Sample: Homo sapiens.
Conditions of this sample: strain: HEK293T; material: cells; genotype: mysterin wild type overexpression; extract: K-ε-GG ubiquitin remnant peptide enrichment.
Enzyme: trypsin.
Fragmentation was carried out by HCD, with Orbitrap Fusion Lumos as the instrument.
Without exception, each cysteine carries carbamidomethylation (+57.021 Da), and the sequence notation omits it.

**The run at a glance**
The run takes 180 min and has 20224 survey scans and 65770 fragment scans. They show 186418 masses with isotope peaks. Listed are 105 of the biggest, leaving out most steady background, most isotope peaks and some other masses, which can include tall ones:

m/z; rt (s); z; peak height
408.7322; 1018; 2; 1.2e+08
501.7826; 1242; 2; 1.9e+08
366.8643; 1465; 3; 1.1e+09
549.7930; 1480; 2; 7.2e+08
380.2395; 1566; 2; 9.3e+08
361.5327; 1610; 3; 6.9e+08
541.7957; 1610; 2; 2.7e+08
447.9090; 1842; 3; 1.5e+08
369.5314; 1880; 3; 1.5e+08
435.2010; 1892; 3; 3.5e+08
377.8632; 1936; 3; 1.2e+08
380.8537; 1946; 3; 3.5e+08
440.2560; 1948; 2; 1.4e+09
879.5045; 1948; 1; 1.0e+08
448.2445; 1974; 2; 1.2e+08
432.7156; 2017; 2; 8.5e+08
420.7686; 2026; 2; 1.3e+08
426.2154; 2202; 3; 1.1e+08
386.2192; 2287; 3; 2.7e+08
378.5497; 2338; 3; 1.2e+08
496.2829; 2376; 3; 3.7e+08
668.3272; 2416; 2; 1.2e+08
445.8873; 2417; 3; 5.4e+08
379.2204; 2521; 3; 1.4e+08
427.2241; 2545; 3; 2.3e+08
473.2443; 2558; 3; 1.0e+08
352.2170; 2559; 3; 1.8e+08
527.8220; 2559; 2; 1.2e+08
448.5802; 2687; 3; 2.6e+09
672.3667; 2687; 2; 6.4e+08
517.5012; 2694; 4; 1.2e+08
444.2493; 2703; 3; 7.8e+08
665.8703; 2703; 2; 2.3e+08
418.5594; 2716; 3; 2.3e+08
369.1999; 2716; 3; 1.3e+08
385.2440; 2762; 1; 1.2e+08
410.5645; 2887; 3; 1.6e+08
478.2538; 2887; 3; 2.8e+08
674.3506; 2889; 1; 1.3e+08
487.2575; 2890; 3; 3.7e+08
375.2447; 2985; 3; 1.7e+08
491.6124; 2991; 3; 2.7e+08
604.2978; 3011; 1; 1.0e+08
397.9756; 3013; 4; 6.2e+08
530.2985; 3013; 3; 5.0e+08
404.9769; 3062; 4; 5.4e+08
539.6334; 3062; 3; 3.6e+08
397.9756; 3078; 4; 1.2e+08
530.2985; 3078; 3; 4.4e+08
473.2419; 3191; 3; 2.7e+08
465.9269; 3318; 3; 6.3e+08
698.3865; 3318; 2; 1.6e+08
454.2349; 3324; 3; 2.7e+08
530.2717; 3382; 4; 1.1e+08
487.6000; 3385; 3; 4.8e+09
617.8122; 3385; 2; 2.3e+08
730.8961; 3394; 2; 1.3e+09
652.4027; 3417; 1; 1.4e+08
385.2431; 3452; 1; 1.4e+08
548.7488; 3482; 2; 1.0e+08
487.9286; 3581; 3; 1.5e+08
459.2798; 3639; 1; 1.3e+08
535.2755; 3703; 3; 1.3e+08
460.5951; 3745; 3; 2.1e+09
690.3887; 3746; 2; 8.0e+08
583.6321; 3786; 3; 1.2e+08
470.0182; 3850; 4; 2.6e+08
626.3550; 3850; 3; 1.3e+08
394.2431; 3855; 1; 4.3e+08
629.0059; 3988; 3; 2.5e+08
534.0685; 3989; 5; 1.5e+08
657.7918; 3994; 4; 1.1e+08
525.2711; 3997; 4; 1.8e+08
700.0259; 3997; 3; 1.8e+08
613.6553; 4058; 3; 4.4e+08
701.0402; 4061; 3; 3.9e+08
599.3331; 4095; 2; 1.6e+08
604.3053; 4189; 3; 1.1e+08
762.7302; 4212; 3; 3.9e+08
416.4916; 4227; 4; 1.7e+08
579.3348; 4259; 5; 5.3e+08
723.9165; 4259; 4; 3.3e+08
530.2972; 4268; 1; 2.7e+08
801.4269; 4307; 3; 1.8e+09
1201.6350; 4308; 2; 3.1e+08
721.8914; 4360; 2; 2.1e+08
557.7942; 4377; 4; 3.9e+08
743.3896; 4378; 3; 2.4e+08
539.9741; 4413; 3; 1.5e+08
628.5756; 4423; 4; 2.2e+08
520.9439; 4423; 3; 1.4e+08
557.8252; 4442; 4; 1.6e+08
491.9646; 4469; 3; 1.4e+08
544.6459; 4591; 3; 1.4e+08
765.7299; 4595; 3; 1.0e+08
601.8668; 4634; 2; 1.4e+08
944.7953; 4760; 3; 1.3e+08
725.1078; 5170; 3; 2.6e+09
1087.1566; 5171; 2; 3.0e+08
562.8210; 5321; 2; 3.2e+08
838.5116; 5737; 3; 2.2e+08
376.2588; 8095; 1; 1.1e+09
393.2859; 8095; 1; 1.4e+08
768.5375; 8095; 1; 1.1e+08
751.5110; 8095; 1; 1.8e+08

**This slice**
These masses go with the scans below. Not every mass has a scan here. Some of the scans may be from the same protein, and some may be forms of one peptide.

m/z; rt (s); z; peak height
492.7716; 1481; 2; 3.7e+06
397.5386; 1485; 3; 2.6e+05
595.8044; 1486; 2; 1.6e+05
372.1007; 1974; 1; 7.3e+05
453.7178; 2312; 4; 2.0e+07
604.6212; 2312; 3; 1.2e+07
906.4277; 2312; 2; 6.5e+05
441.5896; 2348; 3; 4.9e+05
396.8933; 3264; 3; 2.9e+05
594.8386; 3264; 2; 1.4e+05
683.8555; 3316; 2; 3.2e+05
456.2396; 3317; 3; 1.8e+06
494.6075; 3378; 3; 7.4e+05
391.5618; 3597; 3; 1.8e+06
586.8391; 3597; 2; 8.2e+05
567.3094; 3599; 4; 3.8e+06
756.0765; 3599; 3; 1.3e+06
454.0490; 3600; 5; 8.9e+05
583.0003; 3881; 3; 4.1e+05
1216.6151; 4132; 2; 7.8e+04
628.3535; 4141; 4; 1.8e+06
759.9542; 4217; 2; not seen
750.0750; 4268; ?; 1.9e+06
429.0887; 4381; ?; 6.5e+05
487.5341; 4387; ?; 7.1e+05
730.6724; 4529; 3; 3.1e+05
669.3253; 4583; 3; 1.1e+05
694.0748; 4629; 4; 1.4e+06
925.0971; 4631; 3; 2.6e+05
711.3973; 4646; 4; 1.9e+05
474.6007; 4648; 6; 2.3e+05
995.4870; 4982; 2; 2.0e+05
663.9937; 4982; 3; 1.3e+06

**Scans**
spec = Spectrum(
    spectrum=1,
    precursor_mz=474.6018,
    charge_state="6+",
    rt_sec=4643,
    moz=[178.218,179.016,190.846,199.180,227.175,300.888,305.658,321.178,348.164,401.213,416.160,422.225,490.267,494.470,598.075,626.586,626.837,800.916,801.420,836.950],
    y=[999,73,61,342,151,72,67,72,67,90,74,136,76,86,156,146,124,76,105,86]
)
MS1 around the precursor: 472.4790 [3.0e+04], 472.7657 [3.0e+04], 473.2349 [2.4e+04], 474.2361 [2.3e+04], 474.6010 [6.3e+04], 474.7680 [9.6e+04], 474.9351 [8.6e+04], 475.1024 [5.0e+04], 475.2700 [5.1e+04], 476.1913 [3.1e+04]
Identified fragments: 199.180 [a2]; 227.175 [b2]; 422.225 [y4]; 801.420 [y14²⁺ iso1]; 800.916 [y14²⁺]; 321.178 [y3]
Suggested sequence: LLLPGELAKHAVSEGTKAVTK(+114.04)YTSSK
Confidence: 25%
Also possible: LLLPGELAKHAVSEGTK(+114.04)AVTKYTSSK, 25%; LLLPGELAK(+114.04)HAVSEGTKAVTKYTSSK, 10%
These differ only in where the modification sits.

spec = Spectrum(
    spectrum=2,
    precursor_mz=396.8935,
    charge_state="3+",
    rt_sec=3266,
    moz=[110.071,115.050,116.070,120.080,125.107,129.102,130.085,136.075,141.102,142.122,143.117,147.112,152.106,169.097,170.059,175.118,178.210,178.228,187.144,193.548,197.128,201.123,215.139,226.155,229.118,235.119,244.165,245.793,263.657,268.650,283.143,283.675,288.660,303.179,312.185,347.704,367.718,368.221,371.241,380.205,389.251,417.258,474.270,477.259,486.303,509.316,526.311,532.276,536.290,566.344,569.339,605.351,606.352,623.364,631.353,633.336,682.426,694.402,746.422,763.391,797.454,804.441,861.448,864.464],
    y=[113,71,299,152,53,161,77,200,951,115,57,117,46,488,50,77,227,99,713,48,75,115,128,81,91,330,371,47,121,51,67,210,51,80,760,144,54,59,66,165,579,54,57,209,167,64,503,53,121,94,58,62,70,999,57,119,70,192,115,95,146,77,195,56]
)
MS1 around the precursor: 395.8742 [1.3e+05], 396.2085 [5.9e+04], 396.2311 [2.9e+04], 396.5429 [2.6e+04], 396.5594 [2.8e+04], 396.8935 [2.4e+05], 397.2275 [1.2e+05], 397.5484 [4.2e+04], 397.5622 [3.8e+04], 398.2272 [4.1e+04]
Identified fragments: 187.144 [a2]; 244.165 [y2]; 861.448 [y6]; 486.303 [y3]; 129.102 [y1-H2O]; 797.454 [y6-CH4SO]; 215.139 [b2]; 633.336 [y4]; 147.112 [y1]; 746.422 [y5]; 226.155 [y2-H2O]; 130.085 [y1-NH3]; 197.128 [b2-H2O]; 682.426 [y5-CH4SO]; 569.339 [y4-CH4SO]
Suggested sequence: LTLDLM(+15.99)K(+114.04)PK
Confidence: 99%

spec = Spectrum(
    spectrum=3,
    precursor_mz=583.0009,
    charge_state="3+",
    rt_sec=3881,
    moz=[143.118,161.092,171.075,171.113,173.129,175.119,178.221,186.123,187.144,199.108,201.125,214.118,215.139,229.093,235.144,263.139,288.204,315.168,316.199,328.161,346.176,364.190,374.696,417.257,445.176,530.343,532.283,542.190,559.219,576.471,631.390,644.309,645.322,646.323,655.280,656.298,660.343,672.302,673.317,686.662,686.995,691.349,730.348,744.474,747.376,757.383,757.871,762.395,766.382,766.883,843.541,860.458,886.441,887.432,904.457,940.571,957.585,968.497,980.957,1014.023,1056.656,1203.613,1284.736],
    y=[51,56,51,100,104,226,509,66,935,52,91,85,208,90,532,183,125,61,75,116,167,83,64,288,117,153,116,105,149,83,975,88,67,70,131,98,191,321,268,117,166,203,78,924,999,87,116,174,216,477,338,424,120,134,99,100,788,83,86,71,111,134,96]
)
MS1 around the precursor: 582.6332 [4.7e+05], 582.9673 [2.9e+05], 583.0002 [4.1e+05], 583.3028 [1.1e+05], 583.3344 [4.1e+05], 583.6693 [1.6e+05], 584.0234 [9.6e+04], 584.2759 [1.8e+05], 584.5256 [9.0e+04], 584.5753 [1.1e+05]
Identified fragments: 631.390 [y4]; 187.144 [int. IT-CO]; 744.474 [y5]; 957.585 [y7]; 235.144 [a2]; 843.541 [y6]; 175.119 [y1]; 215.139 [int. IT]; 691.349 [b6]; 263.139 [b2]; 346.176 [b3-H2O]; 530.343 [y3]; 887.432 [b8-NH3]; 288.204 [y2]; 886.441 [b8-H2O]; 328.161 [int. VNN]; 1056.656 [y8]; 173.129 [int. TV-CO]; 940.571 [y7-NH3]; 904.457 [b8]; 1284.736 [y10]; 201.125 [int. TV]; 229.093 [int. NN]; 214.118 [int. VN]; 364.190 [b3]; 316.199 [y4²⁺]; 186.123 [int. VN-CO]; 315.168 [int. TVN]
Suggested sequence: VYTVNNVNVITK(+114.04)IR
Confidence: 99%

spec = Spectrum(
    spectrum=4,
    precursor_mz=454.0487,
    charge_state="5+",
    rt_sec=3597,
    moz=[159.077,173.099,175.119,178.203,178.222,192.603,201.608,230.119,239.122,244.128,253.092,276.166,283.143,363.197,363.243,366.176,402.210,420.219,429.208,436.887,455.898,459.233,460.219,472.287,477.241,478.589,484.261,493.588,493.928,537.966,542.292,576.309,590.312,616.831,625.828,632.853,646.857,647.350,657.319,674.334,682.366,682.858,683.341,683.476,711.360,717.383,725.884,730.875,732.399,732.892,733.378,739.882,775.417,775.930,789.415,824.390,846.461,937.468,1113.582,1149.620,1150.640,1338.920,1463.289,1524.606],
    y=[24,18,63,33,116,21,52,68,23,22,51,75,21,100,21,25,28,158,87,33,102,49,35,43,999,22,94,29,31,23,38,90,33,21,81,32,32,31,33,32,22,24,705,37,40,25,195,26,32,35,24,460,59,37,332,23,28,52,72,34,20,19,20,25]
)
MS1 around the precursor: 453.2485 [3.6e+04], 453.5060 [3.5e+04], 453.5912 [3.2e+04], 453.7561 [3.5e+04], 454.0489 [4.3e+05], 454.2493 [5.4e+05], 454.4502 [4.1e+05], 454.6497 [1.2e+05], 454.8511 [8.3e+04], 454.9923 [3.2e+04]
Identified fragments: 477.241 [y5]; 683.341 [b11²⁺]; 739.882 [b12²⁺]; 789.415 [b13²⁺]; 420.219 [y4]; 455.898 [b11³⁺]; 363.197 [y3]; 576.309 [y6]; 429.208 [b3]; 625.828 [b10²⁺]; 276.166 [y2]; 1113.582 [b9]; 230.119 [y5-H2O²⁺]; 175.119 [y1]; 201.608 [y4-H2O²⁺]; 253.092 [int. HD]; 459.233 [y5-H2O]; 542.292 [b4]; 732.892 [y14-NH3²⁺]; 657.319 [b5]; 674.334 [b11-H2O²⁺]; 732.399 [y14-H2O²⁺]; 493.588 [b12³⁺]; 402.210 [y4-H2O]; 730.875 [b12-H2O²⁺]; 366.176 [int. IHD]; 159.077 [a2]; 239.122 [y5²⁺]; 244.128 [int. DK]; 173.099 [y3-H2O²⁺]
Suggested sequence: DAK(+114.04)LDKSQIHDIVLVGGSTR
Confidence: 99%

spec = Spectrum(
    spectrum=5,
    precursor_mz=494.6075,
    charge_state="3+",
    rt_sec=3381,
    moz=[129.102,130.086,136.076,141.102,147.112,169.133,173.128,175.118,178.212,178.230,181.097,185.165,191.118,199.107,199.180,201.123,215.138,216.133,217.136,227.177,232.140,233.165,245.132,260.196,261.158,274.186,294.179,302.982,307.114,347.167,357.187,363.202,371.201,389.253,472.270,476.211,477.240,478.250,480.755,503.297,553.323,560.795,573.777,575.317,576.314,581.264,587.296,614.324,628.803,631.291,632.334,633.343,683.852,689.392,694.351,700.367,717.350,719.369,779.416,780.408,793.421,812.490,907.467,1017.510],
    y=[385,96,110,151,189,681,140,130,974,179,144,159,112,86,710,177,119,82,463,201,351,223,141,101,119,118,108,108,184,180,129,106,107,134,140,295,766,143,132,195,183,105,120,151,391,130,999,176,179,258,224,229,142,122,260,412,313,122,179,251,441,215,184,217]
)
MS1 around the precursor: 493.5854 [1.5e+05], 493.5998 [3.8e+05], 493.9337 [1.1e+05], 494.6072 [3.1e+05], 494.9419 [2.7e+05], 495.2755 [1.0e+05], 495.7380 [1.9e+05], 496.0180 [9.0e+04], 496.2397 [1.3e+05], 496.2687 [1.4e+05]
Against scan 4, this peptide measures about 784.41 Da lighter. The peaks in common include that scan's y1, y3, y5 and y6.
Identified fragments: 477.240 [y5]; 793.421 [b7]; 576.314 [y6]; 694.351 [b6]; 503.297 [b9²⁺]; 581.264 [b5]; 175.118 [y1]; 689.392 [y7]; 363.202 [y3]
Suggested sequence: SQIHDIVLVGGSTR
Confidence: 98%

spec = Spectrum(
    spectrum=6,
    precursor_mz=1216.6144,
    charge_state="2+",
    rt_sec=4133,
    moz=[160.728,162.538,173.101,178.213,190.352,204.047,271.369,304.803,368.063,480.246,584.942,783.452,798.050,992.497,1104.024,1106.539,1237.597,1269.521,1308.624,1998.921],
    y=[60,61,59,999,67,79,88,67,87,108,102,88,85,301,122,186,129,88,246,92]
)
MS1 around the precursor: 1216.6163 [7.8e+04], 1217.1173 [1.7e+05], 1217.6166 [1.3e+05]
Identified fragments: 992.497 [y9]; 1308.624 [y12]; 1106.539 [y10]; 1237.597 [y11]; 480.246 [y4]
Suggested sequence: LIGDAAK(+114.04)NQVAMNPTNTVFDAK
Confidence: 60%

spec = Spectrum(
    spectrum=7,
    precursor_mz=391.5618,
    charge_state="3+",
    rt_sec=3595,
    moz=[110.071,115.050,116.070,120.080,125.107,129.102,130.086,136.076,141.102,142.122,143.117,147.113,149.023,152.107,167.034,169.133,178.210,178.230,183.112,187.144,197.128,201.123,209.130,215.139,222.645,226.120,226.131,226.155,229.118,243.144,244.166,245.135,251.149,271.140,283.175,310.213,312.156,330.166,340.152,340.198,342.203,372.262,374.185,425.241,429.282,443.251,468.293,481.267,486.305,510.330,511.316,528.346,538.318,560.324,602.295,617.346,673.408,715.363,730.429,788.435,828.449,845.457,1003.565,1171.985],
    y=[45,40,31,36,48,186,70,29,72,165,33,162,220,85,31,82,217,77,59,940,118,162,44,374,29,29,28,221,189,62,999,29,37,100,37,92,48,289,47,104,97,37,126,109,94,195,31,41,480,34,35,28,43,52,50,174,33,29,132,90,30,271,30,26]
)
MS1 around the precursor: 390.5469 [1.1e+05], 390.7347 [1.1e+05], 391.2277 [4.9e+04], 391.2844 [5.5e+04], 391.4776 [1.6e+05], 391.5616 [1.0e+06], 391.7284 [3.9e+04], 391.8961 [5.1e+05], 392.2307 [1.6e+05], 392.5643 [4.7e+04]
Compared with scan 2, the neutral mass is about 16.00 Da lighter. Recurring here: scan 2's b2, y1, y2 and y3. Moved by the same mass: scan 2's y4 to 617.346, y5 to 730.429, y6 to 845.457.
Identified fragments: 244.166 [y2]; 187.144 [a2]; 486.305 [y3]; 215.139 [b2]; 330.166 [int. TLD]; 845.457 [y6]; 226.155 [y2-H2O]; 443.251 [b4]; 229.118 [int. LD]; 129.102 [y1-H2O]; 617.346 [y4]; 147.113 [y1]; 201.123 [int. LD-CO]; 730.429 [y5]; 374.185 [int. MK(+114.04)]; 197.128 [b2-H2O]; 425.241 [b4-H2O]; 340.198 [int. K(+114.04)P]; 342.203 [int. LDL]; 310.213 [b3-H2O]; 130.086 [y1-NH3]; 602.295 [int. DLMK(+114.04)]; 312.156 [int. TLD-H2O]; 538.318 [b5-H2O]; 468.293 [y3-H2O]
Suggested sequence: LTLDLMK(+114.04)PK
Confidence: 99%

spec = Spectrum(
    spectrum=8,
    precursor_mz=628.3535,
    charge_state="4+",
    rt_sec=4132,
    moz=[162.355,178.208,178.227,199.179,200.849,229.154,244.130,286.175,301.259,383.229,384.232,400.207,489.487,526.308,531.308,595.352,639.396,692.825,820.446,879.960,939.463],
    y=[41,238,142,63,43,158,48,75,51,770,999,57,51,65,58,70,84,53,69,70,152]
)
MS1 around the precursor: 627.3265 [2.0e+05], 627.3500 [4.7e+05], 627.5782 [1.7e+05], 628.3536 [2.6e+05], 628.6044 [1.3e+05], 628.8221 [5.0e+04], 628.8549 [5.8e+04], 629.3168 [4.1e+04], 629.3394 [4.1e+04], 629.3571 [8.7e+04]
Identified fragments: 939.463 [y8]; 639.396 [b5]; 879.960 [y15²⁺]; 526.308 [b4]
Suggested sequence: RLQQLLPLK(+114.04)AAPQPSVSCVYK
Confidence: 60%

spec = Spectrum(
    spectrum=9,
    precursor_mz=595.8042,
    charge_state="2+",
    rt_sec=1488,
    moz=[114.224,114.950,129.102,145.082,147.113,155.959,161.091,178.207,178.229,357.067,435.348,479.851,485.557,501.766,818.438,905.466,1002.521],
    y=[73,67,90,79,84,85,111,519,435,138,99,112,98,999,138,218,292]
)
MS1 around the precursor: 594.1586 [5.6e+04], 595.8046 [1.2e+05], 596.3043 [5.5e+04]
Identified fragments: 501.766 [y8²⁺]; 1002.521 [y8]; 905.466 [y7]; 818.438 [y6]; 161.091 [a2]; 129.102 [y1-H2O]; 147.113 [y1]
Suggested sequence: TSPSSDK(+114.04)VQK
Confidence: 90%

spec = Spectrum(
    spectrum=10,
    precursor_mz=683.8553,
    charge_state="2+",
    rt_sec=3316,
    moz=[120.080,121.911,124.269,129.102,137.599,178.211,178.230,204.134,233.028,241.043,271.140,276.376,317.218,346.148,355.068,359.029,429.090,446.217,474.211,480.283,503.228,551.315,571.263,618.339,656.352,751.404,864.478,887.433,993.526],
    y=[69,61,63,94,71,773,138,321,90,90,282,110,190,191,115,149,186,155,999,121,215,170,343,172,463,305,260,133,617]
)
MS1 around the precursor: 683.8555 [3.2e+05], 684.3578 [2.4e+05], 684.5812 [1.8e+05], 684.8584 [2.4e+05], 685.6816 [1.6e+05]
Identified fragments: 993.526 [y9]; 204.134 [y2]; 751.404 [y7]; 864.478 [y8]; 503.228 [b3]; 317.218 [y3]; 618.339 [y10²⁺]; 551.315 [y5]; 887.433 [b7]; 480.283 [y4]; 129.102 [y1-H2O]
Suggested sequence: MK(+114.04)EIAEAYLGK
Confidence: 99%

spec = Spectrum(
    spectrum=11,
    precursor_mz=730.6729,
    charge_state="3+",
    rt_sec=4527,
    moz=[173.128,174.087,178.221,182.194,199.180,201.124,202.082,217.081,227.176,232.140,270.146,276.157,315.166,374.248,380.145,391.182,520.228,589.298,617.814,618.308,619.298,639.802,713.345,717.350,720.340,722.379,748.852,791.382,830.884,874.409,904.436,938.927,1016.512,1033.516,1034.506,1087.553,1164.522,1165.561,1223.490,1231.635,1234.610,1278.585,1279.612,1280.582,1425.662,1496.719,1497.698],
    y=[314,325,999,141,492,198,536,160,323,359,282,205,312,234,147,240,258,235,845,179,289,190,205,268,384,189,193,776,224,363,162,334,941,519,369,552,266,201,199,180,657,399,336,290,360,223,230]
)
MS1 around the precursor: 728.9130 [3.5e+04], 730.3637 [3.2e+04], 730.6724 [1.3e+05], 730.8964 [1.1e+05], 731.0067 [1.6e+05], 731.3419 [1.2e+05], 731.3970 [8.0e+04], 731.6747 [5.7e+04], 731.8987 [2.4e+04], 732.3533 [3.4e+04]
Identified fragments: 791.382 [y7]; 202.082 [b2]; 1033.516 [y8]; 1278.585 [y10]; 720.340 [y6]; 1425.662 [y11]; 174.087 [a2]; 315.166 [b3]; 619.298 [y5]; 520.228 [y4]; 391.182 [y3]; 1496.719 [y12]; 276.157 [y2]; 713.345 [y11²⁺]; 748.852 [y12²⁺]; 639.802 [y10²⁺]; 380.145 [int. ESY]
Suggested sequence: NSLESYAFNMK(+114.04)ATVEDEK
Confidence: 99%

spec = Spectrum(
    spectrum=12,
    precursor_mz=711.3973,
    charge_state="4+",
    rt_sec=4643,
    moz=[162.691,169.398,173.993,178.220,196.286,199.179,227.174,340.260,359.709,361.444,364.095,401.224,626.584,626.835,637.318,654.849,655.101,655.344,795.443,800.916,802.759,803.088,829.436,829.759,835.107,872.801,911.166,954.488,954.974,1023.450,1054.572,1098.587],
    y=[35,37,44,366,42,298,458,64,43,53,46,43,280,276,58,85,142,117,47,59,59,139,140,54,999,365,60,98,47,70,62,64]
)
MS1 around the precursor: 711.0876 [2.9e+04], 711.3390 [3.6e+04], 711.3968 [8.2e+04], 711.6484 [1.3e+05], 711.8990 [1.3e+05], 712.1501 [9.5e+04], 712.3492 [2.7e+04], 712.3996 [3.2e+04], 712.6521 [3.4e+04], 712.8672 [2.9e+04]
Identified fragments: 835.107 [y23³⁺]; 227.174 [b2]; 872.801 [y24³⁺]; 199.179 [a2]; 626.584 [y23⁴⁺]; 626.835 [y23⁴⁺ iso1]; 655.101 [y24⁴⁺ iso1]; 803.088 [y22³⁺ iso1]; 954.488 [y17²⁺]; 654.849 [y24⁴⁺]; 340.260 [b3]; 1098.587 [y9]; 800.916 [y14²⁺]; 802.759 [y22³⁺]
Suggested sequence: LLLPGELAKHAVSEGTKAVTK(+114.04)YTSSK
Confidence: 35%
Also possible: LLLPGELAKHAVSEGTK(+114.04)AVTKYTSSK, 15%; LLLPGELAKHAVSEGTKAVTKYTSSK(+114.04), 10%
These differ only in where the modification sits.

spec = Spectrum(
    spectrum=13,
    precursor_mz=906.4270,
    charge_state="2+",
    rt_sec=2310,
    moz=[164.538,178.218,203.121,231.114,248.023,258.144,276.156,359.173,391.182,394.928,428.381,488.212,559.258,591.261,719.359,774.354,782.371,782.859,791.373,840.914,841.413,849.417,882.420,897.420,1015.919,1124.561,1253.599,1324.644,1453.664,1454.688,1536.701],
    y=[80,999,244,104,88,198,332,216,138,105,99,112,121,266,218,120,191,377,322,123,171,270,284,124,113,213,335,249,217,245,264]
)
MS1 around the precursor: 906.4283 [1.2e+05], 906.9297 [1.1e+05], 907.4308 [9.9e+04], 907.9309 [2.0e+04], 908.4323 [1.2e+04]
Identified fragments: 782.859 [y12-NH3²⁺]; 1253.599 [y9]; 276.156 [y2]; 791.373 [y12²⁺]; 882.420 [y7]; 591.261 [y5]; 1536.701 [b12]; 1324.644 [y10]; 203.121 [a2]; 719.359 [y6]; 1453.664 [y11]; 359.173 [b3]; 1124.561 [y8]; 258.144 [y2-H2O]; 782.371 [y12-H2O²⁺]; 841.413 [y13²⁺ iso1]; 391.182 [y3]; 897.420 [precursor-H2O²⁺]; 840.914 [y13²⁺]; 559.258 [b5]; 488.212 [b4]; 231.114 [b2]
Suggested sequence: MVQEAEK(+114.04)YKAEDEK
Confidence: 99%

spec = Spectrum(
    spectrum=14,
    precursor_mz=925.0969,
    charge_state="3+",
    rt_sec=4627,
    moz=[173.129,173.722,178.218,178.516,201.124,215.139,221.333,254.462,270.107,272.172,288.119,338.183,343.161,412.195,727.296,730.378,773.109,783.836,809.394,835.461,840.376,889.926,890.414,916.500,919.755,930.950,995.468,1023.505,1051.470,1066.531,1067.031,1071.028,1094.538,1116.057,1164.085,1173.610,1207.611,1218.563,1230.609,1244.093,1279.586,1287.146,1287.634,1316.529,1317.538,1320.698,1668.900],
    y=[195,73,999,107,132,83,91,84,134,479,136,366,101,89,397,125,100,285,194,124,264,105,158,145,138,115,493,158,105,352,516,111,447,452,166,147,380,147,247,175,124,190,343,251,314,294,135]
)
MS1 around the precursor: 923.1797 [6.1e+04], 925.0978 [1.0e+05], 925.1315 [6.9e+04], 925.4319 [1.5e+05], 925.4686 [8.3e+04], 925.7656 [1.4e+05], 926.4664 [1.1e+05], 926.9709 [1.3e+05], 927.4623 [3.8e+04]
Identified fragments: 995.468 [y6]; 1094.538 [y7]; 727.296 [b13²⁺]; 1207.611 [y8]; 338.183 [y2]; 1317.538 [b12 iso1]; 1320.698 [y9]; 783.836 [b14²⁺]; 840.376 [b15²⁺]; 1316.529 [b12]; 809.394 [y5]; 1218.563 [b20²⁺]; 288.119 [b3]; 270.107 [b3-H2O]; 889.926 [b16²⁺]
Suggested sequence: (+42.01)-SSACDAGDHYPLHLLVWK(+114.04)NDYR
Confidence: 90%

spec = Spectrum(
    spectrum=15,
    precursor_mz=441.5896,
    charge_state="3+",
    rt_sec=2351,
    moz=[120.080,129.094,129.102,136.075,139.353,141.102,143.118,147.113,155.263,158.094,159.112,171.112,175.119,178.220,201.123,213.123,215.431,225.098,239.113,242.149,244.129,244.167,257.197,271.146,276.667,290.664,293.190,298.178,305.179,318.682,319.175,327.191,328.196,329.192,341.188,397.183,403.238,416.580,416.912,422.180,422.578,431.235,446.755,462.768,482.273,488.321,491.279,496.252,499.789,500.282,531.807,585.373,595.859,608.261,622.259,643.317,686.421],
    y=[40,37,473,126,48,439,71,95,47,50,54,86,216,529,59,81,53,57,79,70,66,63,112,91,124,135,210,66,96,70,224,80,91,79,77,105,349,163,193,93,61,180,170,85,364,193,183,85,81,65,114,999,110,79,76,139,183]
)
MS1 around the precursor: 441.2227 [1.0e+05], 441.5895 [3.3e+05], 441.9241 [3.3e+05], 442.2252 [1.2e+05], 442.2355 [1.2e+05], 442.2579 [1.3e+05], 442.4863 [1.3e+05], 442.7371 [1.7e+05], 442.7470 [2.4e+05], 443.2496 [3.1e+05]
Identified fragments: 585.373 [y5]; 482.273 [b4-H2O]; 403.238 [y7-H2O²⁺]; 319.175 [b5²⁺]; 175.119 [y1]; 293.190 [y5²⁺]; 488.321 [y4]; 491.279 [y9²⁺]; 686.421 [y6]; 446.755 [y8-H2O²⁺]; 531.807 [y10-H2O²⁺]; 397.183 [int. ASHT]; 298.178 [int. PSL]; 500.282 [b4]; 158.094 [y1-NH3]
Suggested sequence: K(+114.04)VASHTPSLLR
Confidence: 99%

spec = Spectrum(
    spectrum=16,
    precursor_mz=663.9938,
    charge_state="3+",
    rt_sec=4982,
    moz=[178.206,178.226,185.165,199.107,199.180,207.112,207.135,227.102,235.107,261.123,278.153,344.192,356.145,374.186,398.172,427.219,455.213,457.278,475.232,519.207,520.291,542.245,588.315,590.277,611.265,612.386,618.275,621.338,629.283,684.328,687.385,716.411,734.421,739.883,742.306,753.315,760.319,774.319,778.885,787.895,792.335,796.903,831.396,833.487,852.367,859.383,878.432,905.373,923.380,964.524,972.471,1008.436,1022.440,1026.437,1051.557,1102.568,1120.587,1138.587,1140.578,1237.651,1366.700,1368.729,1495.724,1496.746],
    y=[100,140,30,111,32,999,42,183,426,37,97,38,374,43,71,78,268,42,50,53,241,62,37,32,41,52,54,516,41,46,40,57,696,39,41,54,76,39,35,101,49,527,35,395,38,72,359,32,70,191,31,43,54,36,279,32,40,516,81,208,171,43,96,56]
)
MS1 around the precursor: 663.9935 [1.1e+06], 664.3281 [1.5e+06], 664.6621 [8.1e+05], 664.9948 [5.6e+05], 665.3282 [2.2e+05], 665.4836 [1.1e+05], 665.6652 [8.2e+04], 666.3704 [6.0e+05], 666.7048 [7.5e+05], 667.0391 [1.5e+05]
Identified fragments: 207.112 [a2]; 734.421 [y5]; 796.903 [y13²⁺]; 1138.587 [y9]; 621.338 [y4]; 235.107 [b2]; 833.487 [y6]; 356.145 [int. PEE]; 878.432 [y14²⁺]; 1051.557 [y8]; 455.213 [int. PEEV]; 520.291 [y3]; 1237.651 [y10]; 964.524 [y7]; 227.102 [int. PE]; 1366.700 [y11]; 199.107 [int. PE-CO]; 787.895 [y13-H2O²⁺]; 278.153 [y2]; 1495.724 [y12]; 398.172 [b3]; 542.245 [int. PEEVS]; 716.411 [y5-H2O]; 753.315 [b6]; 519.207 [int. YPEE]; 475.232 [int. TK(+114.04)M]; 374.186 [int. K(+114.04)M]; 1008.436 [b9-H2O]; 457.278 [int. LTK(+114.04)]; 1120.587 [y9-H2O]; 344.192 [int. TK(+114.04)]; 852.367 [b7]; 261.123 [y2-NH3]; 588.315 [int. LTK(+114.04)M]; 1026.437 [b9]
Suggested sequence: SFYPEEVSSMVLTK(+114.04)MK
Confidence: 99%

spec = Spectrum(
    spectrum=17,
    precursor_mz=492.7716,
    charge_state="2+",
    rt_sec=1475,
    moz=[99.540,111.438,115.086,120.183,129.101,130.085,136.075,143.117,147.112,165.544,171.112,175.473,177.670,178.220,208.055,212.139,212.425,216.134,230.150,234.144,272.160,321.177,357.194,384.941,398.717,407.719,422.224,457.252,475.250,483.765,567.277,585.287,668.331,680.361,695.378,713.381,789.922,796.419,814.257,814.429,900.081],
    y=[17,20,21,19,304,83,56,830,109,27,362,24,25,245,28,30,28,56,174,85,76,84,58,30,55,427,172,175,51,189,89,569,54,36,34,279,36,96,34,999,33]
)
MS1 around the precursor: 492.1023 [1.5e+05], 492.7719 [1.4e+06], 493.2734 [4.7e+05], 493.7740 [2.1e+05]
Identified fragments: 814.429 [y7]; 143.117 [a2]; 585.287 [y5]; 407.719 [y7²⁺]; 171.112 [b2]; 129.101 [y1-H2O]; 713.381 [y6]; 483.765 [precursor-H2O²⁺]; 457.252 [y8²⁺]; 230.150 [int. TK]; 422.224 [y4]; 147.112 [y1]; 796.419 [y7-H2O]; 567.277 [y5-H2O]; 234.144 [y2]; 321.177 [y3]; 130.085 [y1-NH3]; 272.160 [b3]; 357.194 [y6²⁺]; 136.075 [imm(Y)]; 216.134 [y2-H2O]; 398.717 [y7-H2O²⁺]; 212.139 [int. TK-H2O]
Suggested sequence: AVTKYTSSK
Confidence: 99%

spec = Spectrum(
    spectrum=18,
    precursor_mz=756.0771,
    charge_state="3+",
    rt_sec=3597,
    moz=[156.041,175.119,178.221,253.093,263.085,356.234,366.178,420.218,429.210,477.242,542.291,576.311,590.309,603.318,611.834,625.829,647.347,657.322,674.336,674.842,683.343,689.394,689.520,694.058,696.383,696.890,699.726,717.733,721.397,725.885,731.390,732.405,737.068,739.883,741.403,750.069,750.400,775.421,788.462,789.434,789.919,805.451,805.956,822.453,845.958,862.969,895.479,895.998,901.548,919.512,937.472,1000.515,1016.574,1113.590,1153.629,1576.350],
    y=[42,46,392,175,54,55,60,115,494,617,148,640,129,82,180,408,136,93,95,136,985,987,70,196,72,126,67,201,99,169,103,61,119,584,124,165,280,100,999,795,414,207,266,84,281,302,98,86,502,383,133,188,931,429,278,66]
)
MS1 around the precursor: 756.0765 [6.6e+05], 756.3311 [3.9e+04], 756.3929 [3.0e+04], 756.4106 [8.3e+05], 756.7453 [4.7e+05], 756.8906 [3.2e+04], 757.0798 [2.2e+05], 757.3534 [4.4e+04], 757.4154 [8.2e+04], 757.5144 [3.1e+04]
The same neutral mass as scan 4, in a different charge state and at about the same time. Recurring here: scan 4's b9, b10²⁺, b11²⁺, b12²⁺, y1, y4, y5 and y6.
Identified fragments: 788.462 [y8]; 689.394 [y7]; 683.343 [b11²⁺]; 1016.574 [y10]; 576.311 [y6]; 477.242 [y5]; 739.883 [b12²⁺]; 901.548 [y9]; 429.210 [b3]; 1113.590 [b9]; 625.829 [b10²⁺]; 919.512 [y17²⁺]; 862.969 [y16²⁺]; 845.958 [b14²⁺]; 750.400 [precursor-NH3³⁺]; 1153.629 [y11]; 805.956 [y15²⁺ iso1]; 805.451 [y15²⁺]; 717.733 [y19³⁺]; 694.058 [y18³⁺]; 1000.515 [b8]; 253.093 [int. HD]; 750.069 [precursor-H2O³⁺]; 542.291 [b4]; 674.842 [b11-H2O²⁺ iso1]; 741.403 [y14²⁺]; 420.218 [y4]; 674.336 [b11-H2O²⁺]; 657.322 [b5]; 732.405 [y14-H2O²⁺]; 366.178 [int. IHD]; 175.119 [y1]
Suggested sequence: DAK(+114.04)LDKSQIHDIVLVGGSTR
Confidence: 99%

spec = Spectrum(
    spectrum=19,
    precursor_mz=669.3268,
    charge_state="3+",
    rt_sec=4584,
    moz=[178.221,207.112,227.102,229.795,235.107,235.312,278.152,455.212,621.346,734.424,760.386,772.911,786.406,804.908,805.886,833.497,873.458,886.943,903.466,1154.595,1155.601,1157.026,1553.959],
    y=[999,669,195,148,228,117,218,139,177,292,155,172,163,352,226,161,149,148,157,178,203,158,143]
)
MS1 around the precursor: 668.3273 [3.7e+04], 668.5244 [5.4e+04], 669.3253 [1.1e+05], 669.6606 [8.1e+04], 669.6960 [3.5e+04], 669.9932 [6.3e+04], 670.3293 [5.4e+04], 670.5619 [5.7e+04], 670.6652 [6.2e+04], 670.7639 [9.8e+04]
Compared with scan 16, the neutral mass is about 16.00 Da heavier. Shared peaks include scan 16's b2, y2, y4, y5 and y6. Shifted by that mass, divided by the ion's charge: scan 16's y9 to 1154.595, y13²⁺ to 804.908.
Identified fragments: 207.112 [a2]; 804.908 [y13²⁺]; 734.424 [y5]; 235.107 [b2]; 278.152 [y2]; 1155.601 [y9 iso1]; 227.102 [int. PE]; 1154.595 [y9]; 621.346 [y4]; 772.911 [y13-CH4SO²⁺]; 833.497 [y6]; 455.212 [int. PEEV]
Suggested sequence: SFYPEEVSSM(+15.99)VLTK(+114.04)MK
Confidence: 90%

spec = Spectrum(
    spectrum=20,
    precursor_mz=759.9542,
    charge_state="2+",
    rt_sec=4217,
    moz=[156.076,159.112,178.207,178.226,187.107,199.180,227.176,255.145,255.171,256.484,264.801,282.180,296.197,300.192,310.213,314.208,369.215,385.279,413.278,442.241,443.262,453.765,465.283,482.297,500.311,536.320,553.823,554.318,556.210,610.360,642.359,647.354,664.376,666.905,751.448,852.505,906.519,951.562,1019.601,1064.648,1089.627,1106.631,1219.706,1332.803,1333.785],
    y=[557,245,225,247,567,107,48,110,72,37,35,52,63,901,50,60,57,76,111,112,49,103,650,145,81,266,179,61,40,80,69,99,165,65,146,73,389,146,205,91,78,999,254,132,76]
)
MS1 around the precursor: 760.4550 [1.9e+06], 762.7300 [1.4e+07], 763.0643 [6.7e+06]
Identified fragments: 1106.631 [y9]; 300.192 [b3]; 465.283 [y4]; 187.107 [b2]; 156.076 [y1]; 906.519 [y7]; 536.320 [y5]; 1219.706 [y10]; 159.112 [a2]; 1019.601 [y8]; 553.823 [y9²⁺]; 664.376 [y6]; 751.448 [precursor-NH3²⁺]; 482.297 [b5-H2O]; 1332.803 [y11]; 442.241 [int. K(+114.04)QA]; 413.278 [b4]; 255.145 [y2]; 199.180 [int. LI-CO]; 453.765 [y7²⁺]; 647.354 [y6-NH3]; 500.311 [b5]; 610.360 [y10²⁺]; 1089.627 [y9-NH3]; 385.279 [a4]; 666.905 [y11²⁺]; 296.197 [int. LIS-H2O]; 314.208 [int. LIS]; 282.180 [b3-H2O]; 310.213 [int. PLV]; 443.262 [int. SLK(+114.04)]; 227.176 [int. LI]
Suggested sequence: SVLISLK(+114.04)QAPLVH
Confidence: 99%

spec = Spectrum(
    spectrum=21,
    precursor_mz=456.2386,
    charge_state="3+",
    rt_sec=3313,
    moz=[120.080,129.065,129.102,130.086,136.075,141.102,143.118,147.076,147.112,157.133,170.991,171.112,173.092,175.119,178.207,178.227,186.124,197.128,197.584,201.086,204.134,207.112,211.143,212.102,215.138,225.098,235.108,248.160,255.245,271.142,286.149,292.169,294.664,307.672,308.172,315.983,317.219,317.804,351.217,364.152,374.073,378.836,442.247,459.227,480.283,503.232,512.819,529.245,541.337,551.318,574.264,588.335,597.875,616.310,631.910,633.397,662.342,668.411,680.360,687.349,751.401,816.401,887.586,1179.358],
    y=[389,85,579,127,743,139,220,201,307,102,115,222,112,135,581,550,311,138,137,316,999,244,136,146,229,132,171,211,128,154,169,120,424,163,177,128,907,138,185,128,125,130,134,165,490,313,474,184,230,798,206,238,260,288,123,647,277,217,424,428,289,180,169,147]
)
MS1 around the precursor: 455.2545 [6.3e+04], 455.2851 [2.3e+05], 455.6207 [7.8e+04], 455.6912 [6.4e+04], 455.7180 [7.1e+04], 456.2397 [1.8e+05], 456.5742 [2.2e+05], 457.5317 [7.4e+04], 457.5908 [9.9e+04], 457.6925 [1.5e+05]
The same neutral mass as scan 10, at another charge and at about the same time. The peaks in common include scan 10's b3, y2, y3, y4, y5 and y7.
Identified fragments: 204.134 [y2]; 317.219 [y3]; 551.318 [y5]; 136.075 [imm(Y)]; 129.102 [y1-H2O]; 480.283 [y4]; 687.349 [b5]; 680.360 [y6]; 503.232 [b3]; 186.124 [y2-H2O]; 147.112 [y1]; 751.401 [y7]; 616.310 [b4]; 662.342 [y6-H2O]; 816.401 [b6]; 364.152 [int. EAY]; 130.086 [y1-NH3]
Suggested sequence: MK(+114.04)EIAEAYLGK
Confidence: 99%

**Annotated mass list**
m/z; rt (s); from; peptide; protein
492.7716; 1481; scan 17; AVTKYTSSK; H2BC5 (or a close relative)
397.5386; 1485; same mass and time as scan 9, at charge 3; TSPSSDK(+114.04)VQK; GGCX
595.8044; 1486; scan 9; TSPSSDK(+114.04)VQK; GGCX
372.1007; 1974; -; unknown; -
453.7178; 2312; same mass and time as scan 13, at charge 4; MVQEAEK(+114.04)YKAEDEK; HSPA8
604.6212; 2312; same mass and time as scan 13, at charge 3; MVQEAEK(+114.04)YKAEDEK; HSPA8
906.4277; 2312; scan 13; MVQEAEK(+114.04)YKAEDEK; HSPA8
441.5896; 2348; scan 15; K(+114.04)VASHTPSLLR; BID
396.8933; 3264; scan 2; LTLDLM(+15.99)K(+114.04)PK; ANKRD13A
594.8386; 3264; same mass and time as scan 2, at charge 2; LTLDLM(+15.99)K(+114.04)PK; ANKRD13A
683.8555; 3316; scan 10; MK(+114.04)EIAEAYLGK; HSPA8
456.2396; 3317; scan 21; MK(+114.04)EIAEAYLGK; HSPA8
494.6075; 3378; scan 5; SQIHDIVLVGGSTR; HSPA8
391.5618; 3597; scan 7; LTLDLMK(+114.04)PK; ANKRD13A
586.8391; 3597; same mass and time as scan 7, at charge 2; LTLDLMK(+114.04)PK; ANKRD13A
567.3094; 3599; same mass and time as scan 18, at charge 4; DAK(+114.04)LDKSQIHDIVLVGGSTR; HSPA8
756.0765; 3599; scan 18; DAK(+114.04)LDKSQIHDIVLVGGSTR; HSPA8
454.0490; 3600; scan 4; DAK(+114.04)LDKSQIHDIVLVGGSTR; HSPA8
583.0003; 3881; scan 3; VYTVNNVNVITK(+114.04)IR; ANKRD13A
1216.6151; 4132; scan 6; LIGDAAK(+114.04)NQVAMNPTNTVFDAK (uncertain); HSPA8, if the peptide is right
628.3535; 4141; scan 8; RLQQLLPLK(+114.04)AAPQPSVSCVYK (uncertain); GGCX, if the peptide is right
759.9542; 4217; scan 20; SVLISLK(+114.04)QAPLVH; CLTA
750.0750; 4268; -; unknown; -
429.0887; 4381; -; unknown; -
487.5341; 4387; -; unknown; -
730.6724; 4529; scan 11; NSLESYAFNMK(+114.04)ATVEDEK; HSPA8
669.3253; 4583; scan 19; SFYPEEVSSM(+15.99)VLTK(+114.04)MK; HSPA8
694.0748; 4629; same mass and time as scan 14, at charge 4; (+42.01)-SSACDAGDHYPLHLLVWK(+114.04)NDYR; ANKRD13A
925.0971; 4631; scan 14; (+42.01)-SSACDAGDHYPLHLLVWK(+114.04)NDYR; ANKRD13A
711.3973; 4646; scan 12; LLLPGELAKHAVSEGTKAVTK(+114.04)YTSSK (only a guess); H2BC5 (or a close relative), if the peptide is right
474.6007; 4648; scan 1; LLLPGELAKHAVSEGTKAVTK(+114.04)YTSSK (only a guess); H2BC5 (or a close relative), if the peptide is right
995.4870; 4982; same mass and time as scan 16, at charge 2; SFYPEEVSSMVLTK(+114.04)MK; HSPA8
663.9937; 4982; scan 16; SFYPEEVSSMVLTK(+114.04)MK; HSPA8

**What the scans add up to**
- Scans 2, 3, 7 and 14: 3 peptides of Ankyrin repeat domain-containing protein 13A (ANKRD13A, Q8IZ07). These scans cover residues 2-23, 211-219 and 268-281 of its 590 residues.
- Scans 4, 5, 10, 11, 13, 16, 18, 19 and 21: 6 peptides of Heat shock cognate 71 kDa protein (HSPA8, P11142). These scans cover residues 113-137, 323-342, 518-531 and 540-557 of its 646 residues. Scan 6 may belong here too.